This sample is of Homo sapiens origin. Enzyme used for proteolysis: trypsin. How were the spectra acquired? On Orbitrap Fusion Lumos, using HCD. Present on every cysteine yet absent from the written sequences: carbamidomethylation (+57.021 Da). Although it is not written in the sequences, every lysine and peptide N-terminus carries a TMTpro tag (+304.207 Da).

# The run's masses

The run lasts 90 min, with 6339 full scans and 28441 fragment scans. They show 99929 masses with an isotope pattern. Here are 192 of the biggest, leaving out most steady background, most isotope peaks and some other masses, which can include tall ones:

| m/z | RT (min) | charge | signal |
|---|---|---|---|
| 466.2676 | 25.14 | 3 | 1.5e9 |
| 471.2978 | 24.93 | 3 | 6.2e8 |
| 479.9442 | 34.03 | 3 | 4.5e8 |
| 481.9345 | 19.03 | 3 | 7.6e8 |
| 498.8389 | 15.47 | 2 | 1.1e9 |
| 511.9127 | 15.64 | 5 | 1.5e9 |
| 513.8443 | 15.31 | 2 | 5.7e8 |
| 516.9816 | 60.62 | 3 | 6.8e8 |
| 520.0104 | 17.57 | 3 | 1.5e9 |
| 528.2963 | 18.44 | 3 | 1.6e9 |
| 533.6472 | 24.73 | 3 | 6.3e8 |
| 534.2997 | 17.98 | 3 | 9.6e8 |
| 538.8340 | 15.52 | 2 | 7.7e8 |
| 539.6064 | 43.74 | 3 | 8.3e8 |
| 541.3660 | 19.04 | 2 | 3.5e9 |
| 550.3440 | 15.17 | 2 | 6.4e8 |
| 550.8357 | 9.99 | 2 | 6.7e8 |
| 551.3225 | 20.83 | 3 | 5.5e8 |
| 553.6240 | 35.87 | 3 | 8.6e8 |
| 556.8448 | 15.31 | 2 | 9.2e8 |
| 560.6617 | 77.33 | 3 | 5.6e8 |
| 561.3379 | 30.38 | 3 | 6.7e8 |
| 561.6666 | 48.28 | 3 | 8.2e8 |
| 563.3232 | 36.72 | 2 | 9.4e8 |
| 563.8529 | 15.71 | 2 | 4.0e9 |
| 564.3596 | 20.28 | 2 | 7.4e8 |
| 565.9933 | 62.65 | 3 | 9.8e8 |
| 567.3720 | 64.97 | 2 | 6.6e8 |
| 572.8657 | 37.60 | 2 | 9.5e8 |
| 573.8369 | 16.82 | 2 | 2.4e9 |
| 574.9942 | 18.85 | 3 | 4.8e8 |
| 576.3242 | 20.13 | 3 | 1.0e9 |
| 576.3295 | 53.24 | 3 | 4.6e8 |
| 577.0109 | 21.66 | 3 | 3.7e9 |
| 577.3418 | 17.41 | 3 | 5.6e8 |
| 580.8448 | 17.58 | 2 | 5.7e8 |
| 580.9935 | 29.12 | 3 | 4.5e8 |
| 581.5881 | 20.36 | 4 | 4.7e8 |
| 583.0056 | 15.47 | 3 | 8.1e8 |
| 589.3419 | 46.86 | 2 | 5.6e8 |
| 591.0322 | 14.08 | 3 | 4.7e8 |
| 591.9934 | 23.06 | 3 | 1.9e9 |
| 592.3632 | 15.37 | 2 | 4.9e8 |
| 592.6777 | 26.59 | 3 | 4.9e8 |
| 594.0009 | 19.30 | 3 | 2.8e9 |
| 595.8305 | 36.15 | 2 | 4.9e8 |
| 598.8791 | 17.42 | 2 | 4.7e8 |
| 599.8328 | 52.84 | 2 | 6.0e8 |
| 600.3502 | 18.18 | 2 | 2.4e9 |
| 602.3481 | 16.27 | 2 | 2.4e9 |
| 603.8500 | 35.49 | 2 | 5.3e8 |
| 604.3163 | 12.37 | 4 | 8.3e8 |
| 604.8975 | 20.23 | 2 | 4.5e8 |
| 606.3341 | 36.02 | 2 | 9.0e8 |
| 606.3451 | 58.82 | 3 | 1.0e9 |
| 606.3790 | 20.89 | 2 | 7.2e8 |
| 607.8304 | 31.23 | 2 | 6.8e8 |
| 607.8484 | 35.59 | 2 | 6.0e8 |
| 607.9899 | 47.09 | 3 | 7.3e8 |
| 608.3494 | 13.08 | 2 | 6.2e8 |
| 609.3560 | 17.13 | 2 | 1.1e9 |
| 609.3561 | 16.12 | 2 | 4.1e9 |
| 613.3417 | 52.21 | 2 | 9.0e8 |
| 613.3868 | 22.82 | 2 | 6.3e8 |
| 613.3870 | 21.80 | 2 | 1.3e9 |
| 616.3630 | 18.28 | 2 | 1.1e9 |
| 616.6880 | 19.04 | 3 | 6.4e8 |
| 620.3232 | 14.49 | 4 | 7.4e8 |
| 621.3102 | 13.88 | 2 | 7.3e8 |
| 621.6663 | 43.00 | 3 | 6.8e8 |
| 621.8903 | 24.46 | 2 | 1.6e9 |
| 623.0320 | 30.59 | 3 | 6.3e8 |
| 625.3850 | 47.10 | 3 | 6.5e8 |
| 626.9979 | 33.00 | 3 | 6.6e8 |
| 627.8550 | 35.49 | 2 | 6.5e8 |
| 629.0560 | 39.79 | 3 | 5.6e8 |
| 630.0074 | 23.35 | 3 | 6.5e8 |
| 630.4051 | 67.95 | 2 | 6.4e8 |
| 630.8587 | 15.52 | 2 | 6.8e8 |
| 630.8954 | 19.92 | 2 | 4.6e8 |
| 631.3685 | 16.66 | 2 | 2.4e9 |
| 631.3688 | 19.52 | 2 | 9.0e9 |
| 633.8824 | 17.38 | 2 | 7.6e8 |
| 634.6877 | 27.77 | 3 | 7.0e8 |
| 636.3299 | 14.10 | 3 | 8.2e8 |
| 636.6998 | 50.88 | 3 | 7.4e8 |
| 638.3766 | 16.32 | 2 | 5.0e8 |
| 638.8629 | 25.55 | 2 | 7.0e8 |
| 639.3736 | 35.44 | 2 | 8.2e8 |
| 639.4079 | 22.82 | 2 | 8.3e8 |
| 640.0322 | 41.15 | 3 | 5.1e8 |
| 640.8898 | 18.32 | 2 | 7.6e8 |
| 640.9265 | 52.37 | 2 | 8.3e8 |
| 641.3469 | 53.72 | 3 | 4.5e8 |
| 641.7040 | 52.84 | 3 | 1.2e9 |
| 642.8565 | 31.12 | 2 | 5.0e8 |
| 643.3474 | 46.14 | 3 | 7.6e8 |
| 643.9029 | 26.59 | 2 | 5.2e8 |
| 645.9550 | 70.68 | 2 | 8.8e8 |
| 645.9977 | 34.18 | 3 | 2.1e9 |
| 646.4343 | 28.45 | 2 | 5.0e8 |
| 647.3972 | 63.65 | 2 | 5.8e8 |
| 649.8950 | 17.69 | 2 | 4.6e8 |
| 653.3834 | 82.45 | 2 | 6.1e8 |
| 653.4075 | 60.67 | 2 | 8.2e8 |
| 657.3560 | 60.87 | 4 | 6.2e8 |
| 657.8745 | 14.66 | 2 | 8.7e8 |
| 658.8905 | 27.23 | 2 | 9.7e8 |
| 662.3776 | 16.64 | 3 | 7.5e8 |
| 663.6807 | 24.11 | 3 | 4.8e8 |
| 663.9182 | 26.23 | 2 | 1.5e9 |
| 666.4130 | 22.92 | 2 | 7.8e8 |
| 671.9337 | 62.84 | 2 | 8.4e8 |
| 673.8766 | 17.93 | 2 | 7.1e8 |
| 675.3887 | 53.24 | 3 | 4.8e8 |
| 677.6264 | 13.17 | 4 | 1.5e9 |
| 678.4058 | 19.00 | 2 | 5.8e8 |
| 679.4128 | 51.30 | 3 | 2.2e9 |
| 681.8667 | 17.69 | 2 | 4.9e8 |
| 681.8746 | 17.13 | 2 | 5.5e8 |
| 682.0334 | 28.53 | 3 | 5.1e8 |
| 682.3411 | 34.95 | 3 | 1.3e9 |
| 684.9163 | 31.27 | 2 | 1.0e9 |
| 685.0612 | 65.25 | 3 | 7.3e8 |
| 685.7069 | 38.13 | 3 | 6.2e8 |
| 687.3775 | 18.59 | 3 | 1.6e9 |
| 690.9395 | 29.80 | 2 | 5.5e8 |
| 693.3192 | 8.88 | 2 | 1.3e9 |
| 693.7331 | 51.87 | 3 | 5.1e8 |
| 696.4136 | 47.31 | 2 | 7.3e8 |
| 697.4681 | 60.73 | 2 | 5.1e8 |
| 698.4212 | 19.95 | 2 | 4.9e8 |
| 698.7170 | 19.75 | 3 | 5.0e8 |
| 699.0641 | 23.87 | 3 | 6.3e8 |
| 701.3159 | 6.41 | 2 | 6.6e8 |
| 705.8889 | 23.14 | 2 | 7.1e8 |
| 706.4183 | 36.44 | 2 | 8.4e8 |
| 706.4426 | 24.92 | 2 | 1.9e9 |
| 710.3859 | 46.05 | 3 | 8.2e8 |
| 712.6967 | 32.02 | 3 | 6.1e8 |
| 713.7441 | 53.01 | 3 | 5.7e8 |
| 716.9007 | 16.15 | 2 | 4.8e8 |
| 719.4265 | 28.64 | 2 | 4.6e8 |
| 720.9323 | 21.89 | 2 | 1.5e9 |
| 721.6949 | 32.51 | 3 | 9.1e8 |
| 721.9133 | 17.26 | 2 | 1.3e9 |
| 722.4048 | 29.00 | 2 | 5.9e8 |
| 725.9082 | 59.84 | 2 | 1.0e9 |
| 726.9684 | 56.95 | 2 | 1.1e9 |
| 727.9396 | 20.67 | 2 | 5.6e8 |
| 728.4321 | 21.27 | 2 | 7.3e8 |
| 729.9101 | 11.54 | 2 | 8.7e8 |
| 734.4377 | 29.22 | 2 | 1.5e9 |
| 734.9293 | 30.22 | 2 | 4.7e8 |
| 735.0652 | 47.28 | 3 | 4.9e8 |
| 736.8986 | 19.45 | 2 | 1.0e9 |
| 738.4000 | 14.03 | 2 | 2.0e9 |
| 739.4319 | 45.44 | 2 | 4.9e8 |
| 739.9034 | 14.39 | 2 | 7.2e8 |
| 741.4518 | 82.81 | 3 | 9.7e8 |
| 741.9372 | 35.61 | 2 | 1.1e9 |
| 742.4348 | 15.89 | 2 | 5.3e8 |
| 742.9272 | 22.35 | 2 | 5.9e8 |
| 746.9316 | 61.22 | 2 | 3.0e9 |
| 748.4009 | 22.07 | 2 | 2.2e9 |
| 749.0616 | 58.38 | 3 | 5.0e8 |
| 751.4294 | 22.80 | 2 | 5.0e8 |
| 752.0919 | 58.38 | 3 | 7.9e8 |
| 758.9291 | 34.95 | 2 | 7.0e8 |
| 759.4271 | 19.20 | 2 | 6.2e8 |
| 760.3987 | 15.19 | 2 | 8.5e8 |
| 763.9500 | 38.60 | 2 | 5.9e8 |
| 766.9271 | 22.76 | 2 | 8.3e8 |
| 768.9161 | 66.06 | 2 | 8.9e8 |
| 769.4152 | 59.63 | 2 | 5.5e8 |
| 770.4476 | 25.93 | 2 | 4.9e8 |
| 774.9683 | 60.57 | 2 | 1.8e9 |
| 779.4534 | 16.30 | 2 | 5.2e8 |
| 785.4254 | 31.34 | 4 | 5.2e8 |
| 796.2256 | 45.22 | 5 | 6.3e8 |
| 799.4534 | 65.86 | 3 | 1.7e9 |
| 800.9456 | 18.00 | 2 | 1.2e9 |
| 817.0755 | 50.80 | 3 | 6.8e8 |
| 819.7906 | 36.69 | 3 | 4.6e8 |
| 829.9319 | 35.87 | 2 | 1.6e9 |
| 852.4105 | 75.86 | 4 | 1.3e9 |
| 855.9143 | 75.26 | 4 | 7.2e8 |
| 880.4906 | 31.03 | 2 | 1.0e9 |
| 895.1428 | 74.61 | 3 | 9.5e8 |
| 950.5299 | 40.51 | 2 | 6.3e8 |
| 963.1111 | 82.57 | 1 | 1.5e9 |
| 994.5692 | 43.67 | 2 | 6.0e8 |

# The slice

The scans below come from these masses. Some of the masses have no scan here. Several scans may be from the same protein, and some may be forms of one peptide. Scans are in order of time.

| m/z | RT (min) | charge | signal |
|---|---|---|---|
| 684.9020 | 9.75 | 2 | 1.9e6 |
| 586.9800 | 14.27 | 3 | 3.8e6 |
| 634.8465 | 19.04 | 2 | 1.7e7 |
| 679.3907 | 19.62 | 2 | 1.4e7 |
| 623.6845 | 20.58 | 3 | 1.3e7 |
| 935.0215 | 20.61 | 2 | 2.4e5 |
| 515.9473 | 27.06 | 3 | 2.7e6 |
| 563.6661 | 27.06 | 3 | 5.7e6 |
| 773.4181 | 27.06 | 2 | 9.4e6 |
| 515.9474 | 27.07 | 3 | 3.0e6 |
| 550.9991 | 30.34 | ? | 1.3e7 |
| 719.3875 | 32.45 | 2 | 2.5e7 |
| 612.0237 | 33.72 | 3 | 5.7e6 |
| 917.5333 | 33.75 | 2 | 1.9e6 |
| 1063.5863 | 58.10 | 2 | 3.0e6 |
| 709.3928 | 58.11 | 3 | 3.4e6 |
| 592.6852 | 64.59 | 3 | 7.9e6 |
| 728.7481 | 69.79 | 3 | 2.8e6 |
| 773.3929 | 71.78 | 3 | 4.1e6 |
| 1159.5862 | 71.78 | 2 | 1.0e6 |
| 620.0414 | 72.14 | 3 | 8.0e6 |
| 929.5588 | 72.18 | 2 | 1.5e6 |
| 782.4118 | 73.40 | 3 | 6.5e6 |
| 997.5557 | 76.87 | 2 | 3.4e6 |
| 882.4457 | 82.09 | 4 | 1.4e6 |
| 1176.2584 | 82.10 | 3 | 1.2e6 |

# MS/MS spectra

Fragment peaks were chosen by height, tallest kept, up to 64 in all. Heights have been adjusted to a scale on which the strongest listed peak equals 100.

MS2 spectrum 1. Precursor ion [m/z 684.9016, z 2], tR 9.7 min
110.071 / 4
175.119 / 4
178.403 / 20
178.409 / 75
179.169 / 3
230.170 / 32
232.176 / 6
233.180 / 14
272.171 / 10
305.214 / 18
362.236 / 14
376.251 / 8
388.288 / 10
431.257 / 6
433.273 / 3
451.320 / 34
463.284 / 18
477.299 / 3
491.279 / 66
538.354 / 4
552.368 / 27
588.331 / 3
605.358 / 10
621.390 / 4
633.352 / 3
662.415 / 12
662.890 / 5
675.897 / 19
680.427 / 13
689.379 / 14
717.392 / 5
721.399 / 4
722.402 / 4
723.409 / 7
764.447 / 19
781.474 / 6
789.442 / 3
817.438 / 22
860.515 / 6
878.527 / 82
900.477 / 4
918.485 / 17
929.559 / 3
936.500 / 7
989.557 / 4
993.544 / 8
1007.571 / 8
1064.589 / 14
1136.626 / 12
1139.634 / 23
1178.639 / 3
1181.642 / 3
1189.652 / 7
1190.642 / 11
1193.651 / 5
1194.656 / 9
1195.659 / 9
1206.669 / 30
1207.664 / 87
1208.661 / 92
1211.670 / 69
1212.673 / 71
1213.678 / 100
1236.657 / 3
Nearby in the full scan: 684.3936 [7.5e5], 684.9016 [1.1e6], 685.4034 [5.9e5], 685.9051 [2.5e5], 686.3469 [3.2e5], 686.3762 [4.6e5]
Leading candidate: GEPTQTK (confidence 99%)
Source protein: LIM domain and actin-binding protein 1 (LIMA1, Q9UHB6)
Assignments: 305.214 = whole tag; 362.236 = b(1); 431.257 = y(5)-17^2+; 451.320 = y(1); 463.284 = a(2); 491.279 = b(2); 552.368 = y(2); 588.331 = b(3); 662.415 = y(3)-18; 675.897 = parent-18^2+; 680.427 = y(3); 689.379 = b(4); 764.447 = y(4)-17; 781.474 = y(4); 789.442 = a(5); 817.438 = b(5); 860.515 = y(5)-18; 878.527 = y(5); 900.477 = b(6)-18; 918.485 = b(6); 989.557 = y(6)-18; 1007.571 = y(6)

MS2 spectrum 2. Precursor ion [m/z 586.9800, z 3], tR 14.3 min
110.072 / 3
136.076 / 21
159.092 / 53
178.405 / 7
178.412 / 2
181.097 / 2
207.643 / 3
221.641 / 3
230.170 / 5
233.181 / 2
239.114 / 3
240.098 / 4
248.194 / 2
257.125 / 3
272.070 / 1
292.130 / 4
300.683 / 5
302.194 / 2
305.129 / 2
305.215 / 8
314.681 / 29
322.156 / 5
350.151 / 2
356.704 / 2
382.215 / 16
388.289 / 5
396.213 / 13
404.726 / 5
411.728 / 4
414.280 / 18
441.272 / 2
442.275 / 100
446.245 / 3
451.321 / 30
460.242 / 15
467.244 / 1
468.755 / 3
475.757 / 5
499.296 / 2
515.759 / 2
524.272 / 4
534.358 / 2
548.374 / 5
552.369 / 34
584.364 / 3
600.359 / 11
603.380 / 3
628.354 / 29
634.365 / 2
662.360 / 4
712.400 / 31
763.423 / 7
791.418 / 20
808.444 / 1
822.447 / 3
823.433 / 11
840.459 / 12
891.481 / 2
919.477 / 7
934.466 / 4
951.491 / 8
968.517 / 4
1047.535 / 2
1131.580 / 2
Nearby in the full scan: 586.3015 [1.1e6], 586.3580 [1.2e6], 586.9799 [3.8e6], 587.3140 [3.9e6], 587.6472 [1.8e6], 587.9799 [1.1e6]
Leading candidate: HWYQQCTK (confidence 99%)
Source protein: 2'-5'-oligoadenylate synthase 3 (OAS3, Q9Y6K5)
Assignments: 110.072 = imm H; 136.076 = imm Y; 159.092 = imm W; 221.641 = b(1)^2+; 257.125 = internal-QQ; 292.130 = internal-YQ; 305.215 = whole tag; 314.681 = b(2)^2+; 322.156 = internal-WY-28; 350.151 = internal-WY; 356.704 = y(3)^2+; 396.213 = b(3)^2+; 411.728 = y(4)-18^2+; 414.280 = a(1); 442.275 = b(1); 451.321 = y(1); 460.242 = b(4)^2+; 475.757 = y(5)-18^2+; 515.759 = b(5)-17^2+; 524.272 = b(5)^2+; 534.358 = y(2)-18; 552.369 = y(2); 600.359 = a(2); 628.354 = b(2); 712.400 = y(3); 763.423 = a(3); 791.418 = b(3); 822.447 = y(4)-18; 823.433 = y(4)-17; 840.459 = y(4); 891.481 = a(4); 919.477 = b(4); 951.491 = y(5)-17; 968.517 = y(5); 1047.535 = b(5); 1131.580 = y(6)

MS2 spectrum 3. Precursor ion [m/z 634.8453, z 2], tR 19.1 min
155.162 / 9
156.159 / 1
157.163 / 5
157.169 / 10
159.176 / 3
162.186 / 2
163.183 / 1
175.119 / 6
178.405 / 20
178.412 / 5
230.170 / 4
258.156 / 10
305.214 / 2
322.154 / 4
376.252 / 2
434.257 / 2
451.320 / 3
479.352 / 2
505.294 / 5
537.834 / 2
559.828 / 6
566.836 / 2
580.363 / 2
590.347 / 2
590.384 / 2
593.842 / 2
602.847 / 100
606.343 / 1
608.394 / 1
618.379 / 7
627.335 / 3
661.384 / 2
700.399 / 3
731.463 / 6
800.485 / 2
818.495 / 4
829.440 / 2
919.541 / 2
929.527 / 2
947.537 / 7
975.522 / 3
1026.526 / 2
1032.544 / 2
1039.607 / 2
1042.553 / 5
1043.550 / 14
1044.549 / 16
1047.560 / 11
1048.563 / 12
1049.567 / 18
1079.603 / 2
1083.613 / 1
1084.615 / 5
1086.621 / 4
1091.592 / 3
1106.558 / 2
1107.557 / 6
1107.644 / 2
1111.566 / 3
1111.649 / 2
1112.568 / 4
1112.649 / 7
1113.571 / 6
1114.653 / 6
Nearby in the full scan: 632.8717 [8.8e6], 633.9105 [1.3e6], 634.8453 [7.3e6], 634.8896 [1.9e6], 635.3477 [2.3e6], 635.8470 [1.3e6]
Leading candidate: AEILSEM(ox)R (confidence 90%)
Source protein: 2'-5'-oligoadenylate synthase 3 (OAS3, Q9Y6K5)
Assignments: 175.119 = y(1); 258.156 = y(2)-64; 305.214 = whole tag; 322.154 = y(2); 376.252 = b(1); 505.294 = b(2); 590.384 = a(3); 602.847 = parent-64^2+; 618.379 = b(3); 700.399 = y(6)-64; 731.463 = b(4); 800.485 = b(5)-18; 818.495 = b(5); 829.440 = y(7)-64; 919.541 = a(6); 929.527 = b(6)-18; 947.537 = b(6)

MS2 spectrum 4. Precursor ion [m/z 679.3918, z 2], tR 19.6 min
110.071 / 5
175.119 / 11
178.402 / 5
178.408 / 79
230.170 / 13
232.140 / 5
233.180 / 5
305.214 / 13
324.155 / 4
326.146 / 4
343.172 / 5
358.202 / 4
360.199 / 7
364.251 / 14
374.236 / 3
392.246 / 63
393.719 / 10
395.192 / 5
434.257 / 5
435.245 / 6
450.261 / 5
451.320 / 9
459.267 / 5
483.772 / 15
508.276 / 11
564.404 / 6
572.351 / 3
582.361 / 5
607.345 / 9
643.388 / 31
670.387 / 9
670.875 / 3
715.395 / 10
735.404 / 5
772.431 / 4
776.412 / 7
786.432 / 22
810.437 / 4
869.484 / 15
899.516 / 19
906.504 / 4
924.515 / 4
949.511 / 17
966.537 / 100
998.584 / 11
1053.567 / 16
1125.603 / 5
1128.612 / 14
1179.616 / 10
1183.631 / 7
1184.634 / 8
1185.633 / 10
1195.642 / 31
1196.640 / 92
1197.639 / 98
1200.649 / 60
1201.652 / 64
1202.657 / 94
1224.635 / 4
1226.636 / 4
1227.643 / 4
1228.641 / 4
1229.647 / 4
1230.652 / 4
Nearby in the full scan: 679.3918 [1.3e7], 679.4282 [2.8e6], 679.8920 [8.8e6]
Leading candidate: SPPEALVQGR (confidence 99%)
Source protein: LIM domain and actin-binding protein 1 (LIMA1, Q9UHB6)
Assignments: 175.119 = y(1); 232.140 = y(2); 305.214 = whole tag; 324.155 = internal-PPE; 343.172 = y(3)-17; 360.199 = y(3); 364.251 = a(1); 392.246 = b(1); 395.192 = internal-PPEA; 435.245 = y(8)^2+; 459.267 = y(4); 483.772 = y(9)^2+; 508.276 = internal-PPEAL; 572.351 = y(5); 607.345 = internal-PPEALV; 643.388 = y(6); 670.387 = parent-18^2+; 670.875 = parent-17^2+; 715.395 = b(4); 772.431 = y(7); 786.432 = b(5); 869.484 = y(8); 899.516 = b(6); 949.511 = y(9)-17; 966.537 = y(9); 998.584 = b(7)

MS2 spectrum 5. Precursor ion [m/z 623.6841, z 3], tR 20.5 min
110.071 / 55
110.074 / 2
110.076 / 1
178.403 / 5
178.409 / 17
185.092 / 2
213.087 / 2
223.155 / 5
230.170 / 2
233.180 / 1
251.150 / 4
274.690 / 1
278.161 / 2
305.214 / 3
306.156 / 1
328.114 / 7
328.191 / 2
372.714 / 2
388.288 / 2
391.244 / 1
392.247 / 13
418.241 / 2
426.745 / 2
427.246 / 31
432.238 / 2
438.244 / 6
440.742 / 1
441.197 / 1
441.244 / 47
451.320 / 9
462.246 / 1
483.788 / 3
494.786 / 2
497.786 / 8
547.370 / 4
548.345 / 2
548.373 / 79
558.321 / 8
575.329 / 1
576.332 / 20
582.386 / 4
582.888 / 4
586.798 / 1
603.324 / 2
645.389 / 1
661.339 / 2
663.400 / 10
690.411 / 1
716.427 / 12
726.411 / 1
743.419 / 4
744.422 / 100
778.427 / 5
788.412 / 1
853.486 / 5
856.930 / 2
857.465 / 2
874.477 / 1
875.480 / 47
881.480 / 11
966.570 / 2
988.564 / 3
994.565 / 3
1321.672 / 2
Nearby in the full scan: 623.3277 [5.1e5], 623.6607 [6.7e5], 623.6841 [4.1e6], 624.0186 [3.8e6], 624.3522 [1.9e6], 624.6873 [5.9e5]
Leading candidate: SPSPAHLPDDPK (confidence 99%)
Source protein: La-related protein 4B (LARP4B, Q92615)
Assignments: 110.071 = imm H; 185.092 = internal-PS; 213.087 = internal-PD; 223.155 = internal-HL-28; 251.150 = internal-HL; 274.690 = y(2)^2+; 305.214 = whole tag; 306.156 = internal-PAH; 328.114 = internal-PDD; 392.247 = b(1); 432.238 = b(6)-18^2+; 438.244 = y(5)^2+; 441.197 = internal-LPDD; 441.244 = b(6)^2+; 451.320 = y(1); 494.786 = y(6)^2+; 497.786 = b(7)^2+; 548.373 = y(2); 558.321 = b(3)-18; 576.332 = b(3); 603.324 = internal-PSPAHL; 645.389 = y(3)-18; 661.339 = b(10)^2+; 663.400 = y(3); 716.427 = a(5); 726.411 = b(5)-18; 744.422 = b(5); 778.427 = y(4); 853.486 = a(6); 857.465 = y(5)-18; 875.480 = y(5); 881.480 = b(6); 966.570 = a(7); 988.564 = y(6); 994.565 = b(7); 1321.672 = b(10)

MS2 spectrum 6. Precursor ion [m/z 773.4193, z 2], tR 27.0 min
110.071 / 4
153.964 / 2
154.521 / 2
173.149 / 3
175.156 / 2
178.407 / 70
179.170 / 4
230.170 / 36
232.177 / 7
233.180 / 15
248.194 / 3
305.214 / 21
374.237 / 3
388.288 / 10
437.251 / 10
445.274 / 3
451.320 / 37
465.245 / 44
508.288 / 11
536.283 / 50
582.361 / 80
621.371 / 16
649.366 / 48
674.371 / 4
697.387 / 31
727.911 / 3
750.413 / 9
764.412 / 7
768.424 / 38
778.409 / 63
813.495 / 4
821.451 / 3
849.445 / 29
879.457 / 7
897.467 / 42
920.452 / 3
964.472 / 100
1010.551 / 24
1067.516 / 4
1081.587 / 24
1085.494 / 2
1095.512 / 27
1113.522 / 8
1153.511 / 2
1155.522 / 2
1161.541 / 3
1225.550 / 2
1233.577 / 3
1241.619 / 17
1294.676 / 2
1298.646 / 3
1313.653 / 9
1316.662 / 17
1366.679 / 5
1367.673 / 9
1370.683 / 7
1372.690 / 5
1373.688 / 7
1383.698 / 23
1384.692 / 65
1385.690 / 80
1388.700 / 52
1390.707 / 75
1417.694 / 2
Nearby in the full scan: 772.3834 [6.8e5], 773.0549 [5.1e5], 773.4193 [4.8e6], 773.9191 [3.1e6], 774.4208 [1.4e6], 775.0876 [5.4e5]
Leading candidate: CAIEADMK (confidence 99%)
Source protein: Isoform 2 of Bromodomain-containing protein 8 (BRD8, Q9H0E9-2) (or a close relative)
Assignments: 305.214 = whole tag; 437.251 = a(1); 451.320 = y(1); 465.245 = b(1); 508.288 = a(2); 536.283 = b(2); 582.361 = y(2); 621.371 = a(3); 649.366 = b(3); 697.387 = y(3); 750.413 = y(4)-18; 764.412 = parent-18^2+; 768.424 = y(4); 778.409 = b(4); 821.451 = a(5); 849.445 = b(5); 879.457 = y(5)-18; 897.467 = y(5); 964.472 = b(6); 1010.551 = y(6); 1067.516 = a(7); 1081.587 = y(7); 1095.512 = b(7)

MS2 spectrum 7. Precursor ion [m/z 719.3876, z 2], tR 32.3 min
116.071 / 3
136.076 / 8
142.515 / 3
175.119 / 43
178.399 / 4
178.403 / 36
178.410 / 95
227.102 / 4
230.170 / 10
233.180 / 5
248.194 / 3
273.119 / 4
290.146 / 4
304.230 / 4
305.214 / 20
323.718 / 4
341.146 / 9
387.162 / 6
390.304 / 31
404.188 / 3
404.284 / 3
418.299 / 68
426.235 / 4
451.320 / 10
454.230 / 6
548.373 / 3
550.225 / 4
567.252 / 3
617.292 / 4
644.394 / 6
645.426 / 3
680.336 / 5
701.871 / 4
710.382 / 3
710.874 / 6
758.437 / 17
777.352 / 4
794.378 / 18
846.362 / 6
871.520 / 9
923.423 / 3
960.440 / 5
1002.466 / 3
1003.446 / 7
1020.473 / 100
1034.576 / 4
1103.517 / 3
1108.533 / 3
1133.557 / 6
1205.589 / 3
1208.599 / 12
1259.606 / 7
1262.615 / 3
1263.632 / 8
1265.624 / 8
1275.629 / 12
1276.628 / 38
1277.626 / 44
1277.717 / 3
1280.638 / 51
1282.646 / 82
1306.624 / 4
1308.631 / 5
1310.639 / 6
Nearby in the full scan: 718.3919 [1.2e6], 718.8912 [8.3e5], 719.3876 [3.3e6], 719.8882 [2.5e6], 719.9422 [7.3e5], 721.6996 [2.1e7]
Leading candidate: LPENLYNDR (confidence 99%)
Source protein: Cytochrome b-c1 complex subunit 7 (UQCRB, P14927)
Assignments: 136.076 = imm Y; 175.119 = y(1); 227.102 = internal-PE; 273.119 = y(2)-17; 290.146 = y(2); 305.214 = whole tag; 341.146 = internal-PEN; 387.162 = y(3)-17; 390.304 = a(1); 404.188 = y(3); 418.299 = b(1); 454.230 = internal-PENL; 550.225 = y(4)-17; 567.252 = y(4); 617.292 = internal-PENLY; 644.394 = b(3); 680.336 = y(5); 710.382 = parent-18^2+; 710.874 = parent-17^2+; 758.437 = b(4); 777.352 = y(6)-17; 794.378 = y(6); 871.520 = b(5); 923.423 = y(7); 1002.466 = y(8)-18; 1003.446 = y(8)-17; 1020.473 = y(8); 1034.576 = b(6)

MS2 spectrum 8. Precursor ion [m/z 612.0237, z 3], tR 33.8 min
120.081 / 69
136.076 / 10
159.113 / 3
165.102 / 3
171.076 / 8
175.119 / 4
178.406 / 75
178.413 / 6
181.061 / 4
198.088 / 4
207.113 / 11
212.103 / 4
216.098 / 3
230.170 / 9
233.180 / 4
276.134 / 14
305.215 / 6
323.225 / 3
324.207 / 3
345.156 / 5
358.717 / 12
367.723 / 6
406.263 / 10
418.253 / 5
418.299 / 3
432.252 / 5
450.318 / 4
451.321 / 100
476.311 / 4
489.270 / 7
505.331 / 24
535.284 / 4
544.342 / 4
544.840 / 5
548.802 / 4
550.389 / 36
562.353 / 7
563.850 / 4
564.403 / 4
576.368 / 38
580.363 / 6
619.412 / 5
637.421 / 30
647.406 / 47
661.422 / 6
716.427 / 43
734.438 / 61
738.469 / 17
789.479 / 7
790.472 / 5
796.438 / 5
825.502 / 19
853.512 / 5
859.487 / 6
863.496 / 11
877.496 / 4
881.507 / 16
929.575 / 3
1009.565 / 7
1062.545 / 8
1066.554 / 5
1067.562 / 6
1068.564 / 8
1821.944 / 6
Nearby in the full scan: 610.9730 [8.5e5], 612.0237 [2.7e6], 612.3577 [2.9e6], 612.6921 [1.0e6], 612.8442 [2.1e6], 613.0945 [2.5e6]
Leading candidate: TVAASFQSTSVK (confidence 99%)
Source protein: LIM domain and actin-binding protein 1 (LIMA1, Q9UHB6)
Assignments: 120.081 = imm F; 198.088 = internal-QS-18; 216.098 = internal-QS; 276.134 = internal-FQ; 305.215 = whole tag; 406.263 = b(1); 451.321 = y(1); 505.331 = b(2); 550.389 = y(2); 576.368 = b(3); 619.412 = y(3)-18; 637.421 = y(3); 647.406 = b(4); 716.427 = b(5)-18; 734.438 = b(5); 738.469 = y(4); 825.502 = y(5); 853.512 = a(6); 863.496 = b(6)-18; 881.507 = b(6); 1009.565 = b(7)

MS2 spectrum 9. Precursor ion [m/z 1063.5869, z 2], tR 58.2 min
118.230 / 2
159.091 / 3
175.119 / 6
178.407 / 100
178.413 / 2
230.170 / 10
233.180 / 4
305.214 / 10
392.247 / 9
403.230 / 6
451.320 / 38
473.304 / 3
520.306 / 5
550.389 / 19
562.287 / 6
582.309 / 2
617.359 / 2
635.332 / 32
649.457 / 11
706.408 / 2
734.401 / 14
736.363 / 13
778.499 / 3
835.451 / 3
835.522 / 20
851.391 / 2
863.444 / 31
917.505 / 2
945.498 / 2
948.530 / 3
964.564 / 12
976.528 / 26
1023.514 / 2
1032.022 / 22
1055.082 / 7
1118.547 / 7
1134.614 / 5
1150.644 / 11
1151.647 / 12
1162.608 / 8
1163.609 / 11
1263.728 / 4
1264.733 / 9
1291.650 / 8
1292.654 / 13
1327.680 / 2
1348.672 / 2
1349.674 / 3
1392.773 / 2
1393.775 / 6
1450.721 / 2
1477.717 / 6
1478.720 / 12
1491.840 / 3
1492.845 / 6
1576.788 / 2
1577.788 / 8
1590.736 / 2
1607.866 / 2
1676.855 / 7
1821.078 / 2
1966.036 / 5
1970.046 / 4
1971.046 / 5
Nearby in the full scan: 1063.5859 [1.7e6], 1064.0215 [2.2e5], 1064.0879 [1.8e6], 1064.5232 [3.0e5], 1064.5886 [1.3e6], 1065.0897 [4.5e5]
Leading candidate: SQDVELWEGEVVK (confidence 99%)
Source protein: LIM domain and actin-binding protein 1 (LIMA1, Q9UHB6)
Assignments: 159.091 = imm W; 305.214 = whole tag; 392.247 = b(1); 451.320 = y(1); 520.306 = b(2); 550.389 = y(2); 635.332 = b(3); 649.457 = y(3); 706.408 = a(4); 734.401 = b(4); 778.499 = y(4); 835.451 = a(5); 835.522 = y(5); 863.444 = b(5); 948.530 = a(6); 964.564 = y(6); 976.528 = b(6); 1055.082 = parent-17^2+; 1134.614 = a(7); 1150.644 = y(7); 1151.647 = y(7) iso1; 1162.608 = b(7); 1163.609 = b(7) iso1; 1263.728 = y(8); 1291.650 = b(8); 1292.654 = b(8) iso1; 1348.672 = b(9); 1349.674 = b(9) iso1; 1392.773 = y(9); 1477.717 = b(10); 1491.840 = y(10); 1576.788 = b(11)

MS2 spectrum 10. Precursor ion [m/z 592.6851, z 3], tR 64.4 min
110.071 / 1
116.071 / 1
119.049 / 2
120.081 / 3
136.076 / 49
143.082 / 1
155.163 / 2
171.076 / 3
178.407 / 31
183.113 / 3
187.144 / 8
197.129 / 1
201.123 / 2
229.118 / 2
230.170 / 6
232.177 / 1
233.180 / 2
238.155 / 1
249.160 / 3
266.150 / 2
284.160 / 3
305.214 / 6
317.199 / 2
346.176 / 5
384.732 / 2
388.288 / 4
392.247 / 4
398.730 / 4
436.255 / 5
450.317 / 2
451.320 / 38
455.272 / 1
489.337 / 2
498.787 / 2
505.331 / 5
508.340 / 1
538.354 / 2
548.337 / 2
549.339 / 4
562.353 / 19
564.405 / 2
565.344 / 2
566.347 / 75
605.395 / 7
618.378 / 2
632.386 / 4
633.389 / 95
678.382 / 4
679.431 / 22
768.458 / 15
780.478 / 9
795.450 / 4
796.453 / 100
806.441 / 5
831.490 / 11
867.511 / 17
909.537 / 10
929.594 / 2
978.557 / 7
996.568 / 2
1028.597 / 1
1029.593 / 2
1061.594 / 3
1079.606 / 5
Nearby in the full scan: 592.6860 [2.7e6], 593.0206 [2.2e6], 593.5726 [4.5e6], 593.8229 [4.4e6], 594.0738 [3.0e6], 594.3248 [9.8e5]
Leading candidate: TVRTFSESLK (confidence 25%)
Source protein: Dynein axonemal heavy chain 14 (DNAH14, Q0VDD8), if the peptide is right
Assignments: 120.081 = imm F; 305.214 = whole tag; 451.320 = y(1); 455.272 = b(5)^2+; 498.787 = b(6)^2+; 505.331 = b(2); 564.405 = y(2); 780.478 = y(4); 867.511 = y(5); 909.537 = b(5); 978.557 = b(6)-18; 996.568 = b(6)

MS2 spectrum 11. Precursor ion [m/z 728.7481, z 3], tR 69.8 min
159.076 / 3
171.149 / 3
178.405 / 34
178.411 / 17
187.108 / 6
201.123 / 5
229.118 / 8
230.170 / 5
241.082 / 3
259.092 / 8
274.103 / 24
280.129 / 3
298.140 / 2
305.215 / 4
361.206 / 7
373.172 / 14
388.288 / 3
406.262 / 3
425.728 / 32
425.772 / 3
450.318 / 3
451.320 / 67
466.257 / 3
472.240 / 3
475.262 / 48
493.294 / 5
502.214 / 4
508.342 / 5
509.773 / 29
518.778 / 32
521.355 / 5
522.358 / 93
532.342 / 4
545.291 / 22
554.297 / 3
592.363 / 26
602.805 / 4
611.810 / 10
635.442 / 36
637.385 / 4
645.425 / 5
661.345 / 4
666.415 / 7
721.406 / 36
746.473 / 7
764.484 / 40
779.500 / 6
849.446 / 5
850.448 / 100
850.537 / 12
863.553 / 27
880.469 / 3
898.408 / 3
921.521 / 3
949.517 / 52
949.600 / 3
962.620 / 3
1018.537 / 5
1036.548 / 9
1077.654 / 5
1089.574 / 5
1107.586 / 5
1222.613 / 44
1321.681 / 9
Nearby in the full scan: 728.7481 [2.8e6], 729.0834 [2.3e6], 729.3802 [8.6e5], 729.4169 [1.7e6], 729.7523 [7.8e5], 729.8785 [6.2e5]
Leading candidate: TSVEEVSADVVEIAK (confidence 99%)
Source protein: Tigger transposable element-derived protein 1 (TIGD1, Q96MW7)
Assignments: 159.076 = internal-SA; 187.108 = internal-SV; 201.123 = internal-VE-28; 229.118 = internal-VE; 241.082 = internal-EE-18; 259.092 = internal-EE; 274.103 = internal-SAD; 305.215 = whole tag; 373.172 = internal-VSAD; 406.262 = b(1); 451.320 = y(1); 493.294 = b(2); 522.358 = y(2); 592.363 = b(3); 635.442 = y(3); 721.406 = b(4); 746.473 = y(4)-18; 764.484 = y(4); 850.448 = b(5); 863.553 = y(5); 921.521 = a(6); 949.517 = b(6); 962.620 = y(6); 1018.537 = b(7)-18; 1036.548 = b(7); 1077.654 = y(7); 1089.574 = b(8)-18; 1107.586 = b(8); 1222.613 = b(9); 1321.681 = b(10)

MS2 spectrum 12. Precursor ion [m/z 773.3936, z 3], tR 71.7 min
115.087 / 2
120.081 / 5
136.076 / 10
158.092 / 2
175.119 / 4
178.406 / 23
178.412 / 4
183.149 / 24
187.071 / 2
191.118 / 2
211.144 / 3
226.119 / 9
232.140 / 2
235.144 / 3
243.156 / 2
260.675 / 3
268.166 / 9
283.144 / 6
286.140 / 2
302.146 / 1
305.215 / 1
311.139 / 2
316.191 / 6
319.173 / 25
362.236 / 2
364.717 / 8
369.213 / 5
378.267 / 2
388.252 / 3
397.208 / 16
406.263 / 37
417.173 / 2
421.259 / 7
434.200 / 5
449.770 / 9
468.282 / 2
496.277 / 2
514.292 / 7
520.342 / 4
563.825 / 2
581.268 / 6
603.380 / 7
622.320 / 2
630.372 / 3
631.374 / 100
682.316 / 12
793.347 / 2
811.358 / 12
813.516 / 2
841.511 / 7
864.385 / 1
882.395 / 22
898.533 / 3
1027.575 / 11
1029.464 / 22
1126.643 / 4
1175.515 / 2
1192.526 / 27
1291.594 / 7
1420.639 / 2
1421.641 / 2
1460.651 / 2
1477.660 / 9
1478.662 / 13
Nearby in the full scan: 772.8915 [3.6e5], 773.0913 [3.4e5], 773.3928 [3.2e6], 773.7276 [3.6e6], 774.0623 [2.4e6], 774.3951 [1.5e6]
Leading candidate: TPQPIGEVYFAETFDSGR (confidence 99%)
Source protein: Calmegin (CLGN, O14967)
Assignments: 120.081 = imm F; 136.076 = imm Y; 158.092 = y(1)-17; 175.119 = y(1); 183.149 = internal-PI-28; 187.071 = internal-GE; 211.144 = internal-PI; 226.119 = internal-PQ; 232.140 = y(2); 268.166 = internal-PIG; 283.144 = internal-YF-28; 286.140 = internal-GEV; 302.146 = y(3)-17; 305.215 = whole tag; 311.139 = internal-YF; 319.173 = y(3); 378.267 = a(1); 397.208 = internal-PIGE; 406.263 = b(1); 417.173 = y(4)-17; 434.200 = y(4); 496.277 = internal-PIGEV; 581.268 = y(5); 603.380 = a(3); 622.320 = internal-PQPIGE; 631.374 = b(3); 682.316 = y(6); 793.347 = y(7)-18; 811.358 = y(7); 813.516 = a(5); 841.511 = b(5); 864.385 = y(8)-18; 882.395 = y(8); 898.533 = b(6); 1027.575 = b(7); 1029.464 = y(9); 1126.643 = b(8); 1192.526 = y(10); 1291.594 = y(11); 1420.639 = y(12); 1421.641 = y(12) iso1; 1477.660 = y(13); 1478.662 = y(13) iso1

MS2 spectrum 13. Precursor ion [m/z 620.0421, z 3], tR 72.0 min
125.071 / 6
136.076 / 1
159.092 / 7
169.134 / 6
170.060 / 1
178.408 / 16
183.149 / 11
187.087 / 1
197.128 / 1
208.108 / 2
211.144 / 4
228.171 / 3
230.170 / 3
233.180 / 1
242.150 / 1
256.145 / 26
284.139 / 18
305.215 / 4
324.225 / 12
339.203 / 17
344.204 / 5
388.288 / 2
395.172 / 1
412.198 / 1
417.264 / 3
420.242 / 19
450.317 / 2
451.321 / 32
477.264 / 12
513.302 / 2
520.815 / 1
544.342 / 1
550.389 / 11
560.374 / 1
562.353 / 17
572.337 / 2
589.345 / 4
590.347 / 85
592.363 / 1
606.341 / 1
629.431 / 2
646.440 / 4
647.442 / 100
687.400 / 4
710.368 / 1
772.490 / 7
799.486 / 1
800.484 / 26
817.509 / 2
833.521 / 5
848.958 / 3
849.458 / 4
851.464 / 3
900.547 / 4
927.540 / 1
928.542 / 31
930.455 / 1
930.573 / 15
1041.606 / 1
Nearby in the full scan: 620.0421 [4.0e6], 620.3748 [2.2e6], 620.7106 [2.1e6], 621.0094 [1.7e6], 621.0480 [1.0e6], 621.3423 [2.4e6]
Leading candidate: N(deam)GIPIQPWPVK (confidence 99%)
Source protein: 2'-5'-oligoadenylate synthase 3 (OAS3, Q9Y6K5)
Assignments: 159.092 = imm W; 169.134 = internal-PV-28; 183.149 = internal-IP-28; 197.128 = internal-PV; 211.144 = internal-IP; 242.150 = internal-IQ; 256.145 = internal-PW-28; 284.139 = internal-PW; 305.215 = whole tag; 324.225 = y(3)^2+; 339.203 = internal-PIQ; 412.198 = internal-QPW; 417.264 = y(4)^2+; 420.242 = b(1); 451.321 = y(1); 477.264 = b(2); 550.389 = y(2); 562.353 = a(3); 572.337 = b(3)-18; 590.347 = b(3); 629.431 = y(3)-18; 647.442 = y(3); 687.400 = b(4); 772.490 = a(5); 800.484 = b(5); 833.521 = y(4); 900.547 = a(6); 928.542 = b(6); 930.573 = y(5); 1041.606 = y(6)-17

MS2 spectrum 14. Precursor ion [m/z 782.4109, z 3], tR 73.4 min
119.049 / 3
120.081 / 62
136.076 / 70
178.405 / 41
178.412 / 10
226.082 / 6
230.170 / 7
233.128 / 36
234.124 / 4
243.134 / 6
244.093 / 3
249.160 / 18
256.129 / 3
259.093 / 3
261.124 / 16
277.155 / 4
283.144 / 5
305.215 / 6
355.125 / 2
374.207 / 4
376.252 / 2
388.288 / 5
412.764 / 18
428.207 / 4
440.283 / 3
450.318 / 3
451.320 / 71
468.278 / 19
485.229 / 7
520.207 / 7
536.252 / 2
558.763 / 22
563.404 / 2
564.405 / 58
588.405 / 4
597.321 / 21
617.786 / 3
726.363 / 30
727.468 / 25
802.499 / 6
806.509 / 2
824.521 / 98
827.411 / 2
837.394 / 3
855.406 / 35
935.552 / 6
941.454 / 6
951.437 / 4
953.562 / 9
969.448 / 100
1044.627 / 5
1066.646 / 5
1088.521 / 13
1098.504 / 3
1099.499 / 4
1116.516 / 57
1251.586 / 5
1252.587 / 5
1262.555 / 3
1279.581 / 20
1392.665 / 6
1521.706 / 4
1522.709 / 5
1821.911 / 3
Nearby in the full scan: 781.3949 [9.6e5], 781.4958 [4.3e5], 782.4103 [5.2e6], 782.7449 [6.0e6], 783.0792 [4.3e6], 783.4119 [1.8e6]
Leading candidate: YEEENFYLEPYLK (confidence 99%)
Source protein: Cytochrome b-c1 complex subunit 7 (UQCRB, P14927)
Assignments: 120.081 = imm F; 136.076 = imm Y; 226.082 = internal-EN-18; 233.128 = internal-PY-28; 243.134 = internal-LE; 244.093 = internal-EN; 249.160 = internal-YL-28; 259.093 = internal-EE; 261.124 = internal-PY; 277.155 = internal-YL; 305.215 = whole tag; 374.207 = internal-PYL; 412.764 = y(4)^2+; 440.283 = a(1); 451.320 = y(1); 468.278 = b(1); 520.207 = internal-EENF; 564.405 = y(2); 597.321 = b(2); 726.363 = b(3); 727.468 = y(3); 806.509 = y(4)-18; 824.521 = y(4); 827.411 = a(4); 837.394 = b(4)-18; 855.406 = b(4); 935.552 = y(5)-18; 941.454 = a(5); 951.437 = b(5)-18; 953.562 = y(5); 969.448 = b(5); 1066.646 = y(6); 1088.521 = a(6); 1098.504 = b(6)-18; 1099.499 = b(6)-17; 1116.516 = b(6); 1251.586 = a(7); 1252.587 = a(7) iso1; 1262.555 = b(7)-17; 1279.581 = b(7); 1392.665 = b(8); 1521.706 = b(9); 1522.709 = b(9) iso1

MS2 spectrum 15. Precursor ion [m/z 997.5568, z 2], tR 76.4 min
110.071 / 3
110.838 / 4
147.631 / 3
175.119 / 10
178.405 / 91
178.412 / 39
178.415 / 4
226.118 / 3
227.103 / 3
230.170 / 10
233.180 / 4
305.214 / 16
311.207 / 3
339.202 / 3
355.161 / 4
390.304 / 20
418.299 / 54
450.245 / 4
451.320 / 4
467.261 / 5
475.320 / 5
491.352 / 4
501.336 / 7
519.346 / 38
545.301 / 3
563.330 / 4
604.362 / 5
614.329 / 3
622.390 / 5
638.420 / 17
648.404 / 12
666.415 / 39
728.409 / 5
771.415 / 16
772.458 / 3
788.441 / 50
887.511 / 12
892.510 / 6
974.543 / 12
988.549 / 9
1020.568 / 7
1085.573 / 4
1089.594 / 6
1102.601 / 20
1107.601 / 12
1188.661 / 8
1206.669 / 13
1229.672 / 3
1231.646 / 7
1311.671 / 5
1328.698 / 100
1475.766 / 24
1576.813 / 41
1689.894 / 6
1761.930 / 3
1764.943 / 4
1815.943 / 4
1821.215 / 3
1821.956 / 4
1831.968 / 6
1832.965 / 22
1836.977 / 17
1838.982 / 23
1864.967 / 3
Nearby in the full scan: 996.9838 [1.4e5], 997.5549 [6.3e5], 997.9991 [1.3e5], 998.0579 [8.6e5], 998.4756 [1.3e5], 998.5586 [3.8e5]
Leading candidate: LTFPEQSVPGALQFR (confidence 99%)
Source protein: 2'-5'-oligoadenylate synthase 3 (OAS3, Q9Y6K5)
Assignments: 175.119 = y(1); 226.118 = internal-PGA; 227.103 = internal-PE; 305.214 = whole tag; 339.202 = internal-PGAL; 355.161 = internal-PEQ; 390.304 = a(1); 418.299 = b(1); 450.245 = y(3); 467.261 = internal-PGALQ; 491.352 = a(2); 501.336 = b(2)-18; 519.346 = b(2); 563.330 = y(4); 614.329 = internal-PGALQF; 638.420 = a(3); 648.404 = b(3)-18; 666.415 = b(3); 771.415 = y(7)-17; 788.441 = y(7); 887.511 = y(8); 892.510 = b(5); 974.543 = y(9); 988.549 = parent-18^2+; 1020.568 = b(6); 1085.573 = y(10)-17; 1089.594 = b(7)-18; 1102.601 = y(10); 1107.601 = b(7); 1188.661 = b(8)-18; 1206.669 = b(8); 1231.646 = y(11); 1311.671 = y(12)-17; 1328.698 = y(12); 1475.766 = y(13); 1576.813 = y(14)

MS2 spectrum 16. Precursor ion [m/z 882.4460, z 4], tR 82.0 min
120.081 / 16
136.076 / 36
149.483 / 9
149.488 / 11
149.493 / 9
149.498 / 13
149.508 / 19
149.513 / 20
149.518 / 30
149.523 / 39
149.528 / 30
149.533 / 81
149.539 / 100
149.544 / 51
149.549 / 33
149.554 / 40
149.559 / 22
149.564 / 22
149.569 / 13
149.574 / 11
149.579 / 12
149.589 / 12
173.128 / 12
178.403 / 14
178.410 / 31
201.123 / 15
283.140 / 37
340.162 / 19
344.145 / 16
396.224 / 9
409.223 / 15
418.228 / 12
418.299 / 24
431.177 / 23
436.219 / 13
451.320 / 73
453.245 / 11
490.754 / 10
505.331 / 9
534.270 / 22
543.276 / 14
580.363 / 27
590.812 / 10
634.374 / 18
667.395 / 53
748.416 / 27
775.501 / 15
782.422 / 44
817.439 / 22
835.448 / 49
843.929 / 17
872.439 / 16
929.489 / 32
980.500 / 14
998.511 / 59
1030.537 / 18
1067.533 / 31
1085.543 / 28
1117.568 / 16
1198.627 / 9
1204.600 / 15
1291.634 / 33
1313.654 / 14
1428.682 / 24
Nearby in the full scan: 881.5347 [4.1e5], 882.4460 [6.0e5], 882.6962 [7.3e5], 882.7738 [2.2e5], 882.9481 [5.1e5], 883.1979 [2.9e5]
Leading candidate: ISENSYSLDDLEIGPGQLSSSTFDSEK (confidence 99%)
Source protein: LIM domain and actin-binding protein 1 (LIMA1, Q9UHB6)
Assignments: 120.081 = imm F; 136.076 = imm Y; 173.128 = internal-SL-28; 201.123 = internal-SL; 283.140 = internal-PGQ; 340.162 = internal-GPGQ; 344.145 = internal-LDD; 396.224 = internal-PGQL; 418.299 = b(1); 431.177 = internal-SLDD; 451.320 = y(1); 505.331 = b(2); 580.363 = y(2); 634.374 = b(3); 667.395 = y(3); 748.416 = b(4); 782.422 = y(4); 817.439 = b(5)-18; 835.448 = b(5); 843.929 = y(13)^2+; 872.439 = y(14)^2+; 929.489 = y(5); 980.500 = b(6)-18; 998.511 = b(6); 1030.537 = y(6); 1067.533 = b(7)-18; 1085.543 = b(7); 1117.568 = y(7); 1198.627 = b(8); 1204.600 = y(8); 1291.634 = y(9); 1313.654 = b(9); 1428.682 = b(10)

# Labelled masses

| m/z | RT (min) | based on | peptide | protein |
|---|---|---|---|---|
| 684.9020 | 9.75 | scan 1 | GEPTQTK | LIMA1 |
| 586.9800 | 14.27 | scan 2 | HWYQQCTK | OAS3 |
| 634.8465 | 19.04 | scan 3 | AEILSEM(ox)R | OAS3 |
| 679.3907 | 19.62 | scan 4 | SPPEALVQGR | LIMA1 |
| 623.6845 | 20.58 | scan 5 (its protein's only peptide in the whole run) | SPSPAHLPDDPK | LARP4B (rests on one peptide) |
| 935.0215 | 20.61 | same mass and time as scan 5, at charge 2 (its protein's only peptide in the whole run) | SPSPAHLPDDPK | LARP4B (rests on one peptide) |
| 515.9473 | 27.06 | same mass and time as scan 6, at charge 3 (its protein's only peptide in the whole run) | CAIEADMK | BRD8 (or a close relative) (rests on one peptide) |
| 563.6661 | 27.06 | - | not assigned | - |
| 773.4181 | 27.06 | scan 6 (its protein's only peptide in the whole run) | CAIEADMK | BRD8 (or a close relative) (rests on one peptide) |
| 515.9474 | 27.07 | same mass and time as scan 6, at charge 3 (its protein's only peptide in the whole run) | CAIEADMK | BRD8 (or a close relative) (rests on one peptide) |
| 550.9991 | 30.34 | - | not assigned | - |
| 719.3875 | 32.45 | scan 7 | LPENLYNDR | UQCRB |
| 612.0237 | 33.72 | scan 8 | TVAASFQSTSVK | LIMA1 |
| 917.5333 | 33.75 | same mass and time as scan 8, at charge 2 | TVAASFQSTSVK | LIMA1 |
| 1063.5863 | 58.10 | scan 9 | SQDVELWEGEVVK | LIMA1 |
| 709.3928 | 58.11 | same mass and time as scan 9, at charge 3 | SQDVELWEGEVVK | LIMA1 |
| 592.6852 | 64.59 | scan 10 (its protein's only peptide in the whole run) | TVRTFSESLK (only a guess) | DNAH14, if the peptide is right (rests on one peptide) |
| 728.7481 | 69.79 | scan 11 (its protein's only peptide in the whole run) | TSVEEVSADVVEIAK | TIGD1 (rests on one peptide) |
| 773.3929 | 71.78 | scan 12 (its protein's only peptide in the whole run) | TPQPIGEVYFAETFDSGR | CLGN (rests on one peptide) |
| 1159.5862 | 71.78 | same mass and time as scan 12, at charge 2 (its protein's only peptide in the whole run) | TPQPIGEVYFAETFDSGR | CLGN (rests on one peptide) |
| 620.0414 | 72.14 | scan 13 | N(deam)GIPIQPWPVK | OAS3 |
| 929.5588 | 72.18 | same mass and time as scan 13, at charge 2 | N(deam)GIPIQPWPVK | OAS3 |
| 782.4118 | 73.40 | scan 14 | YEEENFYLEPYLK | UQCRB |
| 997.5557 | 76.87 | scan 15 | LTFPEQSVPGALQFR | OAS3 |
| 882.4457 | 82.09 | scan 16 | ISENSYSLDDLEIGPGQLSSSTFDSEK | LIMA1 |
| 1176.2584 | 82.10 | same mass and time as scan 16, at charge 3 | ISENSYSLDDLEIGPGQLSSSTFDSEK | LIMA1 |

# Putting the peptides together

- Scans 1, 4, 8, 9 and 16: 5 peptides of LIM domain and actin-binding protein 1 (LIMA1, Q9UHB6). These scans cover residues 132-141, 204-210, 224-250, 592-603 and 726-738 of its 759 residues.
- Scans 2, 3, 13 and 15: 4 peptides of 2'-5'-oligoadenylate synthase 3 (OAS3, Q9Y6K5). These scans cover residues 95-102, 118-132, 951-958 and 1074-1084 of its 1087 residues.
- Scans 7 and 14: 2 peptides of Cytochrome b-c1 complex subunit 7 (UQCRB, P14927). These scans cover residues 51-59 and 84-96 of its 111 residues.